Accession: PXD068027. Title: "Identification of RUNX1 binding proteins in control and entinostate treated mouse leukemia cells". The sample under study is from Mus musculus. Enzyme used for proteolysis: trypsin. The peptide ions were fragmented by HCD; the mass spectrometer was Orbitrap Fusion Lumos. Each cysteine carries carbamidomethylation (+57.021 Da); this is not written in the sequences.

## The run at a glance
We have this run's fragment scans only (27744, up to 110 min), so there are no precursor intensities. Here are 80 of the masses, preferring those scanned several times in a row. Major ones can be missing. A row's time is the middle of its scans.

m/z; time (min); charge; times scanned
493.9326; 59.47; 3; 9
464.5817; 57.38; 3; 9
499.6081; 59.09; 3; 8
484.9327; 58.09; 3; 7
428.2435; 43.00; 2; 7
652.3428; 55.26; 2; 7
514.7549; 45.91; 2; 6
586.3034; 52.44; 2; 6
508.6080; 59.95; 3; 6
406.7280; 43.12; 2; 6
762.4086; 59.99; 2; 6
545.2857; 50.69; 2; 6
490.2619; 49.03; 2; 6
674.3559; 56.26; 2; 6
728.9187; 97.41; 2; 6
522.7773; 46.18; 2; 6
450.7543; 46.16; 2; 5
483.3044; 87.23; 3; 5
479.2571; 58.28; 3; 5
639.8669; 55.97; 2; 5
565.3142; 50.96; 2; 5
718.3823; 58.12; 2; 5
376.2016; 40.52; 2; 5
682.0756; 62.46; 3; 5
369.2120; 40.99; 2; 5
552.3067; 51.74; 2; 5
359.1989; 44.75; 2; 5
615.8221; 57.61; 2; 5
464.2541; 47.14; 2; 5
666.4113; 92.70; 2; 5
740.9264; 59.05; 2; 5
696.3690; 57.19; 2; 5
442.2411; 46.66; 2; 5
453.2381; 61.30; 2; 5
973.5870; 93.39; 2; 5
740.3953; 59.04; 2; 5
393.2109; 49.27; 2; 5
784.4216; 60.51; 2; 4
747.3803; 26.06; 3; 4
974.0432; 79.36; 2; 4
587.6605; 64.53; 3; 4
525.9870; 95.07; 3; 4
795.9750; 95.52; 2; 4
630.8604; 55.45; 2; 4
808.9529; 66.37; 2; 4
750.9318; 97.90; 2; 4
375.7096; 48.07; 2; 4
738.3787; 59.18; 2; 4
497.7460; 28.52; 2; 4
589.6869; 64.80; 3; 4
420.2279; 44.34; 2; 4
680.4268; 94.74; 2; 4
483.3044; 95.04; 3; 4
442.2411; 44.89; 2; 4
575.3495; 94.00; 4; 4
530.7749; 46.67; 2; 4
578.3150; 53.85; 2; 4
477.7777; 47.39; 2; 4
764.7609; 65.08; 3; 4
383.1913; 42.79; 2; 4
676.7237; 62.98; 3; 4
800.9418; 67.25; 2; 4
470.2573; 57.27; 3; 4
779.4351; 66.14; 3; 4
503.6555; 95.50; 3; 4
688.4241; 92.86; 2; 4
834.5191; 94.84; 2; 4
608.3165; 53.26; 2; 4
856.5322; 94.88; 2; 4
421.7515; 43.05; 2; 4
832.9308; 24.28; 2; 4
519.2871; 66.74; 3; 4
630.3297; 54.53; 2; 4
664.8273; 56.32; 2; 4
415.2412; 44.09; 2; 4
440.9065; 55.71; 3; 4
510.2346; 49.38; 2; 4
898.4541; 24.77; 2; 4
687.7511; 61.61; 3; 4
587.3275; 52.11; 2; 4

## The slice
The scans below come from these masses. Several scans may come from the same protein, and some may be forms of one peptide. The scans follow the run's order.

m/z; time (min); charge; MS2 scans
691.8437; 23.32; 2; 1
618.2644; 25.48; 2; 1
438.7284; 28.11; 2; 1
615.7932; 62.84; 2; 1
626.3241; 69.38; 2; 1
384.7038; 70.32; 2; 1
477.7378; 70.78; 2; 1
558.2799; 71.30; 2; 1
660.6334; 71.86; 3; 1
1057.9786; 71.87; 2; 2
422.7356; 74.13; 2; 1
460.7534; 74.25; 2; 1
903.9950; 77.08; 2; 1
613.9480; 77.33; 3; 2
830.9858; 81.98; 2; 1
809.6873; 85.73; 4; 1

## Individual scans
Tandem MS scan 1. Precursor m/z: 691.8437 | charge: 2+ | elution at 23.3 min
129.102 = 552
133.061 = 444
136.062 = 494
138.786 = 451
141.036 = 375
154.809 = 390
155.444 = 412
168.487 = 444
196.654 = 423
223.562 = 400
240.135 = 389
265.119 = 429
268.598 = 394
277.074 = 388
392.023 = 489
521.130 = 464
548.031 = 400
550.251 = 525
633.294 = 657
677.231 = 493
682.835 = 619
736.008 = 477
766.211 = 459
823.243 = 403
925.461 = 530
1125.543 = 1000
Assigned peaks: y9 = 1125.543 | b2-17 = 240.135 | prec-17^2 = 682.835
Peptide candidates:
#1 KQRHCTPSPDR with an M+1 precursor: possible, 60%
#2 something unlisted: possible, 40%
Protein: RNA-binding protein 15 (Rbm15, Q0VBL3), if the peptide is right

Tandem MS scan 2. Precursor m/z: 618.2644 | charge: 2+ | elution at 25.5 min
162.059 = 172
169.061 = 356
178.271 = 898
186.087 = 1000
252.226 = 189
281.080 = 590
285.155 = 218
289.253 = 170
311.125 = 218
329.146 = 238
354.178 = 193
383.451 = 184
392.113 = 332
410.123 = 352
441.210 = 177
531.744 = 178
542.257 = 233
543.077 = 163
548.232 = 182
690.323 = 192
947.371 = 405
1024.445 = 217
Assigned peaks: y2 = 281.080 | y3 = 410.123 | b2 = 186.087 | b3 = 285.155 | y3-18 = 392.113 | b2-17 = 169.061 | int DVN = 329.146
Peptide candidates:
#1 GQVGGDVNVEM[Oxidation]D: probable, 85%
#2 something unlisted: unlikely, 15%
Protein: Keratin, type I cytoskeletal 14 (KRT14, P02533, Homo sapiens) (or a close relative), a common contaminant

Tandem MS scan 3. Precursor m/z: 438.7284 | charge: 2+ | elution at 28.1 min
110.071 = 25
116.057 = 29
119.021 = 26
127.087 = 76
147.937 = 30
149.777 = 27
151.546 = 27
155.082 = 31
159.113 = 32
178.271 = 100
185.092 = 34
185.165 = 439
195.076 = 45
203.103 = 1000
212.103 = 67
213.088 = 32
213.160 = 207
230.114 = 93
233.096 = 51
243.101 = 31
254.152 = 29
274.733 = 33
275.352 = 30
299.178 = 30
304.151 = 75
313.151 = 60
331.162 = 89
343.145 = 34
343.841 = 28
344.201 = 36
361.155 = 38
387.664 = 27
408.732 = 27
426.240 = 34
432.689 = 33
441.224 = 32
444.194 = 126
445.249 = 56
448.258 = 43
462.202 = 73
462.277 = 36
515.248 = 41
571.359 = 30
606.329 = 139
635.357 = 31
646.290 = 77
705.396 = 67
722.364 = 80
Assigned peaks: y2 = 203.103 | y3 = 304.151 | b2 = 213.160 | b3 = 344.201 | b4 = 445.249 | y2-18 = 185.092 | y5-18 = 515.248 | y6-18 = 646.290 | a2 = 185.165 | int TQ-18 = 212.103 | int TQ = 230.114 | int MT = 233.096 | int TQT-18 = 313.151 | int TQT = 331.162 | int MTQ-18 = 343.145 | int MTQ = 361.155 | int MTQT = 462.202
Peptide candidates:
#1 IVMTQTPS: possible, 50%
#2 LVMTQTPS: possible, 50%
Leucine and isoleucine cannot be told apart here.

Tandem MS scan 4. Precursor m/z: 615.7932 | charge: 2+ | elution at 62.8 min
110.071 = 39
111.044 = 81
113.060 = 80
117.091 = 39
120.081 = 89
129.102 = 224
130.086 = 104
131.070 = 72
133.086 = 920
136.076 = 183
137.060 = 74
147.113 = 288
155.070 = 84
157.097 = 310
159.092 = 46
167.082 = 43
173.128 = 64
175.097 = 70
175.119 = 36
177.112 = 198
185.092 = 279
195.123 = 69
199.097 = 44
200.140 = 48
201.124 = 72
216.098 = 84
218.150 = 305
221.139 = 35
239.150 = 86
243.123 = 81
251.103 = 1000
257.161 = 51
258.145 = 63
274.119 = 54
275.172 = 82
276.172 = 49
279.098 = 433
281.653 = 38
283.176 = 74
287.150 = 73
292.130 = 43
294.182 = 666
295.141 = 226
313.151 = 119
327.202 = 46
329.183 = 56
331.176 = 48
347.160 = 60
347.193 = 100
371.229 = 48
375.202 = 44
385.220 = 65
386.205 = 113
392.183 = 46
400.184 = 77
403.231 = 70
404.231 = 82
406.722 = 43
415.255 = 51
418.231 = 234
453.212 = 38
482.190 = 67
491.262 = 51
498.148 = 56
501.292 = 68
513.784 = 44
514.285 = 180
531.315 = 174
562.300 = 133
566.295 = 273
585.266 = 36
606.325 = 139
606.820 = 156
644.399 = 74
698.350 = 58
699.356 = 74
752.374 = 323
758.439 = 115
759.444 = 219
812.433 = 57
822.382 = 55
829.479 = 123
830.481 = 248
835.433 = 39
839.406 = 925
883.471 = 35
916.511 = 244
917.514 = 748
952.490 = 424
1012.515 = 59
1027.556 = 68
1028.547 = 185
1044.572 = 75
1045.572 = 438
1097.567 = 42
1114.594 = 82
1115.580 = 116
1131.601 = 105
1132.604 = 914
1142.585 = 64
Assigned peaks: y1 = 147.113 | y2 = 275.172 | y3 = 403.231 | y4 = 566.295 | y5 = 752.374 | y6 = 839.406 | y7 = 952.490 | b2 = 279.098 | b3 = 392.183 | y1-18 = 129.102 | y1-17 = 130.086 | y2-18 = 257.161 | y2-17 = 258.145 | y3-18 = 385.220 | y3-17 = 386.205 | y6-17 = 822.382 | a2 = 251.103 | immonium Y = 136.076 | immonium W = 159.092
Peptide candidates:
#1 N[Deamidated]YLSWYQQK: confident, 98%
Protein: Immunoglobulin kappa variable 8-18 (Igkv8-18, A0A0B4J1J3)

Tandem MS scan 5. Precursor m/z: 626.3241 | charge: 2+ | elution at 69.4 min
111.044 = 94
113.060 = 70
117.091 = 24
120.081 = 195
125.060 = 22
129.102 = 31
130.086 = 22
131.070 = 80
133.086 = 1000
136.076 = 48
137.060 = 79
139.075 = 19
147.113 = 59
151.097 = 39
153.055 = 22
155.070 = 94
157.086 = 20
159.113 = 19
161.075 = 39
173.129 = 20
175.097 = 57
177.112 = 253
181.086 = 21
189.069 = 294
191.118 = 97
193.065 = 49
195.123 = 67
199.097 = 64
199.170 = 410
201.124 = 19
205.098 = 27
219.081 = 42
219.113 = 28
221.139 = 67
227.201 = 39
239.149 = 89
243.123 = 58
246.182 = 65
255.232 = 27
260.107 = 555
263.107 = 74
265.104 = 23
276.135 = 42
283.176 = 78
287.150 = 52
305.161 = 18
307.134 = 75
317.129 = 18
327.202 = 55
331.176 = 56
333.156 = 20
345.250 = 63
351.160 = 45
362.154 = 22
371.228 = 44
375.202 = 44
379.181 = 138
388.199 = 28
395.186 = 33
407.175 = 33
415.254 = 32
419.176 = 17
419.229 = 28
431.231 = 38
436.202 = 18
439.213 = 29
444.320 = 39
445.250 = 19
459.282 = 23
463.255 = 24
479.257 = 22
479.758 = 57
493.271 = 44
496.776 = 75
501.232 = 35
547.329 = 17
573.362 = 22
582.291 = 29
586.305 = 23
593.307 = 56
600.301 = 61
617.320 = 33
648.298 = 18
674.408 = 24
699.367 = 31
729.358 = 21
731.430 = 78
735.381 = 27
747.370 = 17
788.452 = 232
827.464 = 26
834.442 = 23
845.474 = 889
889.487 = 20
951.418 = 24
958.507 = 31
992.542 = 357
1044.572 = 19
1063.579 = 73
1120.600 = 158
Assigned peaks: -
Peptide candidates: unidentified

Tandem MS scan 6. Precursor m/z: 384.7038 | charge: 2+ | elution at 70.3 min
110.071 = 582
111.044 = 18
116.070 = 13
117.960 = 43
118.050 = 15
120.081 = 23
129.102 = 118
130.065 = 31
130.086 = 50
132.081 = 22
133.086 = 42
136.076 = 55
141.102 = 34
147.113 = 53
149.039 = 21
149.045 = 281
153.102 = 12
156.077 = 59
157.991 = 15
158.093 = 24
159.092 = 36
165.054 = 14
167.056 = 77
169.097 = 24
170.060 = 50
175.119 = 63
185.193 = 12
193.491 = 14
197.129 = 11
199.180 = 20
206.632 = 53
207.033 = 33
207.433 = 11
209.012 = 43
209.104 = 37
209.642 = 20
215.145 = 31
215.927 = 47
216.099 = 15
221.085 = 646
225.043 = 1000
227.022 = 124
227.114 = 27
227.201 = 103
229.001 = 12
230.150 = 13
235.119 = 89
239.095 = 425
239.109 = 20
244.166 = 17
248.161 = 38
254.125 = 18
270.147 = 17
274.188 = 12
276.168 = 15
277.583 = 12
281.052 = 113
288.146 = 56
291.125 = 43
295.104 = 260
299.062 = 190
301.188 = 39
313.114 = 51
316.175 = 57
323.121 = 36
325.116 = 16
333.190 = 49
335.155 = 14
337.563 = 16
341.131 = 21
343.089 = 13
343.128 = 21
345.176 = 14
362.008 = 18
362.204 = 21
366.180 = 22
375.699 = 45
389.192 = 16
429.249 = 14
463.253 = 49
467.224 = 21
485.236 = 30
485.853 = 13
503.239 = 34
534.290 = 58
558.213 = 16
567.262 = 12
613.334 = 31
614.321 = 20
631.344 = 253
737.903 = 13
Assigned peaks: y1 = 147.113 | y2 = 248.161 | y3 = 362.204 | y4 = 463.253 | y5 = 534.290 | y6 = 631.344 | y6^2 = 316.175 | b2 = 235.119 | y1-18 = 129.102 | y1-17 = 130.086 | y2-18 = 230.150 | y3-17 = 345.176 | y6-18 = 613.334 | y6-17 = 614.321 | b3-18 = 288.146 | b4-18 = 389.192 | b5-18 = 503.239 | prec-18^2 = 375.699 | int PAT = 270.147 | int PATNT = 485.236 | immonium H = 110.071
Peptide candidates:
#1 HPATNTK: confident, 99%

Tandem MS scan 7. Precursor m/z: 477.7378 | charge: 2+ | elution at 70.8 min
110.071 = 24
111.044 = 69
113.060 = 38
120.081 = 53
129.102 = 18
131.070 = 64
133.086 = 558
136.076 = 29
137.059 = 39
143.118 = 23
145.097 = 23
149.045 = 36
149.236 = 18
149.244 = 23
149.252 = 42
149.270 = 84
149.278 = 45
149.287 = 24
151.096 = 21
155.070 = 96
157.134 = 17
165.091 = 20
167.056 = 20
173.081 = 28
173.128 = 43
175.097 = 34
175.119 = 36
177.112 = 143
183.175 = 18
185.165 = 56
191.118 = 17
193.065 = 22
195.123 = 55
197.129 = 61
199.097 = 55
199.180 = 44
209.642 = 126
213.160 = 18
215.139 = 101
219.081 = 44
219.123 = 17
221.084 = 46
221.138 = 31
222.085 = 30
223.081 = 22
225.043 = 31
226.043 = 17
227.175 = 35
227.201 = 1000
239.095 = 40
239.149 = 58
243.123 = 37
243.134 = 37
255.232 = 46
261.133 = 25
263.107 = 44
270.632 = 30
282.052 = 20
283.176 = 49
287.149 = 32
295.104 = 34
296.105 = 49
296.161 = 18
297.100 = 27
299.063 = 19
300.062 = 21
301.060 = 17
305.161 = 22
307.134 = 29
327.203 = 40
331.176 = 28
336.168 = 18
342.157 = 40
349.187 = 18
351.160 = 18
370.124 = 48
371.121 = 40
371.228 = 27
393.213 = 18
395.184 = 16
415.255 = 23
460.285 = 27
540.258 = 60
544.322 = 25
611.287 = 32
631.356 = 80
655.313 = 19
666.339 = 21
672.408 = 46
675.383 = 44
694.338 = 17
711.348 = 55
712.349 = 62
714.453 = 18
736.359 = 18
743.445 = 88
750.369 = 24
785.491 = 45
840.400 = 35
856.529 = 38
Assigned peaks: -
Peptide candidates: no peptide assigned

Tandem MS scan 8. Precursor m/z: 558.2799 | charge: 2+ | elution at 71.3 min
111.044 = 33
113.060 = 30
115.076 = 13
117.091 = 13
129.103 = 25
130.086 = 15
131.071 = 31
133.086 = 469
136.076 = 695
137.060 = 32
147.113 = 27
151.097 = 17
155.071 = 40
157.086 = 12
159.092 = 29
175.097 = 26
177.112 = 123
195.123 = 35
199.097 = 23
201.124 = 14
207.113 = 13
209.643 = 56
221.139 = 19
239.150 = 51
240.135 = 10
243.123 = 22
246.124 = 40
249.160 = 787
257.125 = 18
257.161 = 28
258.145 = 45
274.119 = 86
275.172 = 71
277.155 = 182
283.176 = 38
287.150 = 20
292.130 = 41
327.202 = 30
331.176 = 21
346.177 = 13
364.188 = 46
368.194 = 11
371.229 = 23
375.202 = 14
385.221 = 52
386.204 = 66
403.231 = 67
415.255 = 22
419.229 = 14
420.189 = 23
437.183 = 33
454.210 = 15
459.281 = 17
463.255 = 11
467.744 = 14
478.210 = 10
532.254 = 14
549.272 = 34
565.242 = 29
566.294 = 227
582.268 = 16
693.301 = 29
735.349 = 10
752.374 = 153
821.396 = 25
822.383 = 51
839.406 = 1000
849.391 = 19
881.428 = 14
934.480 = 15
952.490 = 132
Relative to scan 4, this peptide measures about 115.03 Da lighter. The peaks in common include that scan's y1, y2, y3, y4, y5, y6 and y7. Shifted by that mass: scan 4's b3 to 277.155 (b2 here).
Assigned peaks: y1 = 147.113 | y2 = 275.172 | y3 = 403.231 | y4 = 566.294 | y5 = 752.374 | y6 = 839.406 | y7 = 952.490 | b2 = 277.155 | b3 = 364.188 | y1-18 = 129.103 | y1-17 = 130.086 | y2-18 = 257.161 | y2-17 = 258.145 | y3-18 = 385.221 | y3-17 = 386.204 | y5-17 = 735.349 | y6-18 = 821.396 | y6-17 = 822.383 | y7-18 = 934.480 | y7-18^2 = 467.744 | b3-18 = 346.177 | b4-18 = 532.254 | a2 = 249.160 | prec-18^2 = 549.272 | int LS = 201.124 | int SW-28 = 246.124 | int QQ = 257.125 | int SW = 274.119 | int YQ = 292.130 | int YQQ = 420.189 | int SWY = 437.183 | int WYQ = 478.210 | int SWYQ = 565.242 | immonium Y = 136.076 | immonium W = 159.092
Peptide candidates:
#1 YLSWYQQK: confident, 99%

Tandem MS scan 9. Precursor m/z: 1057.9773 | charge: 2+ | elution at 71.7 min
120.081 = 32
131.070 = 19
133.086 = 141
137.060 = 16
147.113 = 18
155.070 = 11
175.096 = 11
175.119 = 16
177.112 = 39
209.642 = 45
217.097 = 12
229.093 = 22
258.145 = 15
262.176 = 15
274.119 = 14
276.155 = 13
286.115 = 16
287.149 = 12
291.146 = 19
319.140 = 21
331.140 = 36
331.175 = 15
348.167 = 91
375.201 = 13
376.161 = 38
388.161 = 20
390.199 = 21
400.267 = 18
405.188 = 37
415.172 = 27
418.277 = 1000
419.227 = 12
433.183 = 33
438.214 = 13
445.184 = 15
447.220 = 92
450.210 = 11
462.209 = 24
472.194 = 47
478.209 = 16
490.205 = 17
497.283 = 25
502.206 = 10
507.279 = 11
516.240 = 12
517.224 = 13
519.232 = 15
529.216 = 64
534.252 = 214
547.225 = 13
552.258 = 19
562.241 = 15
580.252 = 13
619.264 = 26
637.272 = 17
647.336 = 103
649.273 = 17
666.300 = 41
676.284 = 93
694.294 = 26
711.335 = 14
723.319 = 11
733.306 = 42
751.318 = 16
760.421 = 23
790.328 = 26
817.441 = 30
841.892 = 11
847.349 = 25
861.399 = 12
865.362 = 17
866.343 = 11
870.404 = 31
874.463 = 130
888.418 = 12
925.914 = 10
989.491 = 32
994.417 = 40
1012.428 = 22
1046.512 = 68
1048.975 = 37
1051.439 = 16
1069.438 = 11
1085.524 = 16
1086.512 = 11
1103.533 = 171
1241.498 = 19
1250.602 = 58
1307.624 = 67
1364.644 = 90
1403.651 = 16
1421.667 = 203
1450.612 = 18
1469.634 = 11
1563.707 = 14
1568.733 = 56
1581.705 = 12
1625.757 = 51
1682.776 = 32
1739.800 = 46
Assigned peaks: y1 = 175.119 | y13 = 1307.624 | y16 = 1682.776 | y16^2 = 841.892 | y17 = 1739.800 | y17^2 = 870.404 | b4 = 319.140 | b5 = 376.161 | b6 = 433.183 | y6-17 = 694.294 | y17-18^2 = 861.399 | b6-18 = 415.172 | b7-18 = 502.206 | a4 = 291.146 | a5 = 348.167 | a6 = 405.188 | prec-18^2 = 1048.975 | immonium F = 120.081
Peptide candidates:
#1 GGFGGGSCQLGGGRGVSTCSTR: possible, 60%
#2 something unlisted: possible, 40%

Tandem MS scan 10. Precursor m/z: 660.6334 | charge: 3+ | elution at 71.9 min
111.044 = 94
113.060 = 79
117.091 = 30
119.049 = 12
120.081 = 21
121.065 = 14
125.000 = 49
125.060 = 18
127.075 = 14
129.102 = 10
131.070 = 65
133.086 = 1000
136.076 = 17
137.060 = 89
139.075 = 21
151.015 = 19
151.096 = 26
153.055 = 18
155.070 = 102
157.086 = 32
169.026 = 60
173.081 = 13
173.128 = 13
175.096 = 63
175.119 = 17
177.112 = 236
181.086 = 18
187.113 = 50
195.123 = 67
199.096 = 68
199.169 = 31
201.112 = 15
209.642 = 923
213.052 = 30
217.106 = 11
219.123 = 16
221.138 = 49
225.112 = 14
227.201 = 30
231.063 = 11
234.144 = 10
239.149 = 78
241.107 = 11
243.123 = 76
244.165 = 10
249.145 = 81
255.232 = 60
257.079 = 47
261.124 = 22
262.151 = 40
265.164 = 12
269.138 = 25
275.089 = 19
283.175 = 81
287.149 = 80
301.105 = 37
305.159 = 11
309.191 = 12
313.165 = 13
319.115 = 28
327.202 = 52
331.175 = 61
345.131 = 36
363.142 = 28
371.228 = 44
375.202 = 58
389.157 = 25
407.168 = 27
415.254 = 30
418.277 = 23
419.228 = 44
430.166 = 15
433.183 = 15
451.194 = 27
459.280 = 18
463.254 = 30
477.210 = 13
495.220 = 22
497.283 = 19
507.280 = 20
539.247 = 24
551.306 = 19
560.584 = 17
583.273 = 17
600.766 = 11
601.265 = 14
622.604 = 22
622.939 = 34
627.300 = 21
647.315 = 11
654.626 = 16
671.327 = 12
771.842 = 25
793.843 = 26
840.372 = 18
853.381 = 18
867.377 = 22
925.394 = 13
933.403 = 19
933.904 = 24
Assigned peaks: -
Peptide candidates: no peptide assigned

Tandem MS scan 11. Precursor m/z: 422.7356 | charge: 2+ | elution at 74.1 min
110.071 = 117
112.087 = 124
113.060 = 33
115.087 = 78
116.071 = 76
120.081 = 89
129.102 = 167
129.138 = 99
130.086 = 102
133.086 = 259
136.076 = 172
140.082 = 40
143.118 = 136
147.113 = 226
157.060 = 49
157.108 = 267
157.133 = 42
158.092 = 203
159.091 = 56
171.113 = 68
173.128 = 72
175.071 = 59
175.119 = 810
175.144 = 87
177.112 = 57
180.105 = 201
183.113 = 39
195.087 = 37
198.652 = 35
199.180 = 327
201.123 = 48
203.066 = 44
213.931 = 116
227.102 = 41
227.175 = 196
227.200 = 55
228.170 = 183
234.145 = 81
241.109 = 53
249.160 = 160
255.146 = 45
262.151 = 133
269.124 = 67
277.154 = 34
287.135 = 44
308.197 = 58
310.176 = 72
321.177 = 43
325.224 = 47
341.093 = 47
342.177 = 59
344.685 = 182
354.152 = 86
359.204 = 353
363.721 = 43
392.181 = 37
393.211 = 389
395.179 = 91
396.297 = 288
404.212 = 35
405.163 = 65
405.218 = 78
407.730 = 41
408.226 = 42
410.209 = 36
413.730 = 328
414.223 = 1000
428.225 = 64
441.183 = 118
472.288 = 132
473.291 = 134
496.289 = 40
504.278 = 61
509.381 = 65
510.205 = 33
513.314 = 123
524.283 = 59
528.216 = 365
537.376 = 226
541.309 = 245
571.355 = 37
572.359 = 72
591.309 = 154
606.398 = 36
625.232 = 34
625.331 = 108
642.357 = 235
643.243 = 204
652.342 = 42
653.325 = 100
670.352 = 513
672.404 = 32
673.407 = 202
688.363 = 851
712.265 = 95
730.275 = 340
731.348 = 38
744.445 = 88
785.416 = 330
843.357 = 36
Assigned peaks: y1 = 175.119 | y4 = 504.278 | y6 = 688.363 | y6^2 = 344.685 | b4 = 428.225 | b5 = 541.309 | b6 = 670.352 | y1-18 = 157.108 | y1-17 = 158.092 | y2-17 = 287.135 | b5-17 = 524.283 | b5-18^2 = 262.151 | b6-18 = 652.342 | b6-17 = 653.325 | a5 = 513.314 | a6 = 642.357 | prec-18^2 = 413.730 | prec-17^2 = 414.223 | immonium R-17 = 112.087
Peptide candidates:
#1 RSPSLER: probable, 90%
Protein: Ribonuclease 3 (Drosha, Q5HZJ0) (or a close relative)

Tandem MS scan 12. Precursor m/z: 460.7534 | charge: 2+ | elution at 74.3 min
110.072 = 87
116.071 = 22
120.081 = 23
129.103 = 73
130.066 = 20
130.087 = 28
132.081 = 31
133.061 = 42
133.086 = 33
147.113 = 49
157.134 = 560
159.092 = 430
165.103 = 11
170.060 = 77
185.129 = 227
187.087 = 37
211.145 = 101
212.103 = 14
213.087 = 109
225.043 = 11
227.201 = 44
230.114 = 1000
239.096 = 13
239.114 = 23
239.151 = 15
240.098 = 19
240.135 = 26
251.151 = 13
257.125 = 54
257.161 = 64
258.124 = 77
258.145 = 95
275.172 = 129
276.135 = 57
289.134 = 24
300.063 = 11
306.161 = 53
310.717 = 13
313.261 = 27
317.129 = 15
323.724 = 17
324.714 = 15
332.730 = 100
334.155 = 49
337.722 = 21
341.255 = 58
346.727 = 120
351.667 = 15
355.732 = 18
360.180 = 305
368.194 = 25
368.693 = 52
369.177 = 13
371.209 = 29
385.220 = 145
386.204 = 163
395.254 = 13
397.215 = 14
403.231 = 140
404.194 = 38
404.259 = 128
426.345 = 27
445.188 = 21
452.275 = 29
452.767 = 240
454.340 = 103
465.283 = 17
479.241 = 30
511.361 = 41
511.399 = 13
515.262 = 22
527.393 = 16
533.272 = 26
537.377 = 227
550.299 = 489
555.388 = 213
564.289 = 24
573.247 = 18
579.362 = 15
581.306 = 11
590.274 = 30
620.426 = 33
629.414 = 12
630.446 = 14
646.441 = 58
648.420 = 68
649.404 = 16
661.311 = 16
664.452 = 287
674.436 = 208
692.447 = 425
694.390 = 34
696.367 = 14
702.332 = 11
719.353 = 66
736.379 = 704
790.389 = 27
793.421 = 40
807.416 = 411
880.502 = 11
Assigned peaks: y1 = 147.113 | y2 = 275.172 | y3 = 403.231 | y4 = 550.299 | y5 = 736.379 | y5^2 = 368.693 | y6 = 807.416 | b2 = 185.129 | b3 = 371.209 | y1-18 = 129.103 | y1-17 = 130.087 | y2-18 = 257.161 | y2-17 = 258.145 | y3-18 = 385.220 | y3-17 = 386.204 | y4-17 = 533.272 | y5-17 = 719.353 | y5-17^2 = 360.180 | y6-17 = 790.389 | a2 = 157.134 | int QQ = 257.125 | int AW = 258.124 | int FQ = 276.135 | int WF-28 = 306.161 | int WF = 334.155 | int FQQ = 404.194 | int WFQQ = 590.274 | immonium F = 120.081 | immonium W = 159.092
Peptide candidates:
#1 LAWFQQK: confident, 99%

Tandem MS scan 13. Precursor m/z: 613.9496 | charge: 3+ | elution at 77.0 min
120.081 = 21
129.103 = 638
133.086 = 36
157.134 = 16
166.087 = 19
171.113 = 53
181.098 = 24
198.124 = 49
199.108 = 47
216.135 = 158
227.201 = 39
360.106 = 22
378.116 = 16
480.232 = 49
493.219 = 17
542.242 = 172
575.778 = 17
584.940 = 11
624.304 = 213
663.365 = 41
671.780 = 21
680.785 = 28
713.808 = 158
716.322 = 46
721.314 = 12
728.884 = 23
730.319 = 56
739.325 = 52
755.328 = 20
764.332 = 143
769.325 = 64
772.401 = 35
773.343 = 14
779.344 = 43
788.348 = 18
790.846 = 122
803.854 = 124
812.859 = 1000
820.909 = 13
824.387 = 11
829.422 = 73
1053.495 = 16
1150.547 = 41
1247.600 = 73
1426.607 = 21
Assigned peaks: y9 = 1150.547 | y9^2 = 575.778 | y12-18^2 = 739.325 | a2 = 216.135
Peptide candidates:
#1 KDVDDDSDERVLM[Oxidation]ER with an M+2 precursor: unlikely, 30%
#2 something unlisted: likely, 70%
Protein: ATP-binding cassette sub-family F member 1 (Abcf1, Q6P542), if the peptide is right

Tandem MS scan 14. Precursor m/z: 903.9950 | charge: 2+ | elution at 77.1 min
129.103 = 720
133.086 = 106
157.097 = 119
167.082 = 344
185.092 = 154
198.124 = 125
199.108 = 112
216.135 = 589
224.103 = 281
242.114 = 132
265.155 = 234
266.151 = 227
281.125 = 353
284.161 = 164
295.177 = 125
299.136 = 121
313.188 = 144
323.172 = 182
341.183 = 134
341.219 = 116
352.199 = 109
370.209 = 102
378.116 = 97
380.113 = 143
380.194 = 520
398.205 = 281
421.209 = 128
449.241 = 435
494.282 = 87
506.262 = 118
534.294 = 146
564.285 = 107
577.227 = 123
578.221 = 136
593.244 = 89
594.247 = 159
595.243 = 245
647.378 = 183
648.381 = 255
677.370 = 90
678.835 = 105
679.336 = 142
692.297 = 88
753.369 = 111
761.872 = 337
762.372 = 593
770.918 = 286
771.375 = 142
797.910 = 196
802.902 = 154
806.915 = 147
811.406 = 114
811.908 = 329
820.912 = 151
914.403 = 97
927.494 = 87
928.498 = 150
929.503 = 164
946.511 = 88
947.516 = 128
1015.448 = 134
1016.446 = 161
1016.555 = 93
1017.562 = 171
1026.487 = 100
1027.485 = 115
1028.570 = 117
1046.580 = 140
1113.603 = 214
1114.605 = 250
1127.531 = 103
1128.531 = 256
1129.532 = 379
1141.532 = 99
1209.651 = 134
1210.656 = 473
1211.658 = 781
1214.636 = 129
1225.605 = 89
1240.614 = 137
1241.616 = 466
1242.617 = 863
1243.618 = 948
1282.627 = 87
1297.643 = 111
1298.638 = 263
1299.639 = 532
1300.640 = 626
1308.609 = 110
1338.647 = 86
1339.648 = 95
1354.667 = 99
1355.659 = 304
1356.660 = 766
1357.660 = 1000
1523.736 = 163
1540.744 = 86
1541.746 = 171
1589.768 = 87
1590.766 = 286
Assigned peaks: y5 = 647.378 | y9 = 1017.562 | y10 = 1114.605 | y11 = 1211.658 | b3 = 313.188 | y1-18 = 129.103 | b3-18 = 295.177 | b14-18 = 1356.660 | b14-17 = 1357.660 | b14-18^2 = 678.835 | b14-17^2 = 679.336 | y5+i = 648.381
Peptide candidates:
#1 KPSPSPPPPTATESRKK with an M+2 precursor: possible, 55%
#2 something unlisted: possible, 45%
Protein: SWI/SNF complex subunit SMARCC1 (Smarcc1, P97496), if the peptide is right

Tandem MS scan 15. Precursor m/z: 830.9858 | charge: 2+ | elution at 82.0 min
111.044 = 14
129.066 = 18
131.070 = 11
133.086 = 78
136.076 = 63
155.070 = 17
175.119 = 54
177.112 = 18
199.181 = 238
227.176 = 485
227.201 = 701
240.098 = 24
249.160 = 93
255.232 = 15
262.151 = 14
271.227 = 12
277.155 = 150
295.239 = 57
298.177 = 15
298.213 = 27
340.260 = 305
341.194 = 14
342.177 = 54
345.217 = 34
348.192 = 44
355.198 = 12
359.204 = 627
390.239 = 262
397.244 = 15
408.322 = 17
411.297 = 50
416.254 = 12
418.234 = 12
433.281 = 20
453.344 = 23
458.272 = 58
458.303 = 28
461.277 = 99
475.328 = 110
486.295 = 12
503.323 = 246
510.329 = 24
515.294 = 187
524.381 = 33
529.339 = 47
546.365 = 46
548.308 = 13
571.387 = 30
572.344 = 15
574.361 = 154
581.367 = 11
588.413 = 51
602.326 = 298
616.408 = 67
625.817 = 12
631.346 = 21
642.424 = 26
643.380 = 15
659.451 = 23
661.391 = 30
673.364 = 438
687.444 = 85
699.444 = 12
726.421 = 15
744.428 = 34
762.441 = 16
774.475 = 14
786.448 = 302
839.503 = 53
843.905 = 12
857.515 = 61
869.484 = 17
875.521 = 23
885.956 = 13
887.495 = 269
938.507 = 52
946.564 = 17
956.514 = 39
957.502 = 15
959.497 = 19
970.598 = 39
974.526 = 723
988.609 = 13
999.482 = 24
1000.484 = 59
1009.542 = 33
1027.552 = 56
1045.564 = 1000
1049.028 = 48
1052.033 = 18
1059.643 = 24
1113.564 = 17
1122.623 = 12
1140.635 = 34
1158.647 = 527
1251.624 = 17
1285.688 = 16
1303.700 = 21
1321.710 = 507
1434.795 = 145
Assigned peaks: y1 = 175.119 | y11 = 1158.647 | y12 = 1321.710 | y13 = 1434.795 | b2 = 227.176 | b3 = 340.260 | b4 = 503.323 | b5 = 574.361 | y11-18 = 1140.635 | y12-18 = 1303.700 | a2 = 199.181 | a4 = 475.328 | a5 = 546.365 | int IYA = 348.192 | int IIY = 390.239 | int IIYA = 461.277 | immonium Y = 136.076
Peptide candidates:
#1 LIIYAGEVTLGEKVR: possible, 45%
#2 something unlisted: possible, 55%
Protein: Schlafen family member 9 (Slfn9, B1ARD6), if the peptide is right

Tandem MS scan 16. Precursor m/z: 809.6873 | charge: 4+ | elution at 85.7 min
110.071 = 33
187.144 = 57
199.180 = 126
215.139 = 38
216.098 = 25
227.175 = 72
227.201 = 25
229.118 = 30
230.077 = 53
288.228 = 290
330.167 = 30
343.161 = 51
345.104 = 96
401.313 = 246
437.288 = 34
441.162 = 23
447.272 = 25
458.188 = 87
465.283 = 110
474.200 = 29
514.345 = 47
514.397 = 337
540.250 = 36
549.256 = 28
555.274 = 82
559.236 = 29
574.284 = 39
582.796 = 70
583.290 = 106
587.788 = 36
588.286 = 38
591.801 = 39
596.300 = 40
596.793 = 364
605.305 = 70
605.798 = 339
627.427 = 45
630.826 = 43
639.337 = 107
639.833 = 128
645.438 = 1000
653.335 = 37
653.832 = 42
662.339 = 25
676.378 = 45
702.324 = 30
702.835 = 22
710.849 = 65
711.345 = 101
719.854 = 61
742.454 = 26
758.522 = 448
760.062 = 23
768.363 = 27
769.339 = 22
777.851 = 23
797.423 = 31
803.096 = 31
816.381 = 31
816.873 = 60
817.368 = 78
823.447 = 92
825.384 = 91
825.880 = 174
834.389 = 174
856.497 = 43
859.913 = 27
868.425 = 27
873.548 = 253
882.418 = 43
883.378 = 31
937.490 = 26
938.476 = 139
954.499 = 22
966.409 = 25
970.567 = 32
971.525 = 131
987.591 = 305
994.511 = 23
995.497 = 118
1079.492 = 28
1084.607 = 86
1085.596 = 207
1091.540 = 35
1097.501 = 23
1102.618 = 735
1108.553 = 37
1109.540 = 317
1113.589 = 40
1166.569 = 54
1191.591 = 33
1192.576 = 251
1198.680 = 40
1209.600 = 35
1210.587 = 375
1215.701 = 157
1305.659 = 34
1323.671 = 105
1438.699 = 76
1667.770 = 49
Assigned peaks: y7 = 711.345 | y8 = 768.363 | y10 = 995.497 | y11-17 = 1091.540 | immonium H = 110.071
Peptide candidates:
#1 MAVQVLRQMVYFLLSLFSLVQGAHSGSPR with an M+1 precursor: unlikely, 15%
#2 SKPYTRRPKPPYSYIALIAMAIRDSAGGR: unlikely, 10%
#3 FAAWCCILGLISIVLTKVSANEGFIPIN[Deamidated]K: unlikely, 5%
#4 FAAWCCILGLISIVLTKVSAN[Deamidated]EGFIPINK: unlikely, 5%
#5 something unlisted: likely, 65%

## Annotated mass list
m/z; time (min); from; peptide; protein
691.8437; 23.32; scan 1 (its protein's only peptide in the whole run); KQRHCTPSPDR with an M+1 precursor (uncertain); Rbm15, if the peptide is right (rests on one peptide)
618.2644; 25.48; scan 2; GQVGGDVNVEM[Oxidation]D; KRT14 of Homo sapiens (or a close relative), a contaminant
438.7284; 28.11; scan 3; IVMTQTPS (I or L uncertain); -
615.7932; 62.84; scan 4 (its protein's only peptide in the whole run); N[Deamidated]YLSWYQQK; Igkv8-18 (rests on one peptide)
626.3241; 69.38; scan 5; unknown; -
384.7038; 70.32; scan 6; HPATNTK; -
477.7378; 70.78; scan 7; unknown; -
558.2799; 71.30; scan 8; YLSWYQQK; -
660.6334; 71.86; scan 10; unknown; -
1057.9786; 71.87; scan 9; GGFGGGSCQLGGGRGVSTCSTR (uncertain); -
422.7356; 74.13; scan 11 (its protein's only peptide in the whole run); RSPSLER; Drosha (or a close relative) (rests on one peptide)
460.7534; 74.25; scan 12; LAWFQQK; -
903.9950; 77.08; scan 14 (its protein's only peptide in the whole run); KPSPSPPPPTATESRKK with an M+2 precursor (uncertain); Smarcc1, if the peptide is right (rests on one peptide)
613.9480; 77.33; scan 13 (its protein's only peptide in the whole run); KDVDDDSDERVLM[Oxidation]ER with an M+2 precursor (only a guess); Abcf1, if the peptide is right (rests on one peptide)
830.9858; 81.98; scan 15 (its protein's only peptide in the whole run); LIIYAGEVTLGEKVR (only a guess); Slfn9, if the peptide is right (rests on one peptide)
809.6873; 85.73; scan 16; MAVQVLRQMVYFLLSLFSLVQGAHSGSPR with an M+1 precursor (only a guess); -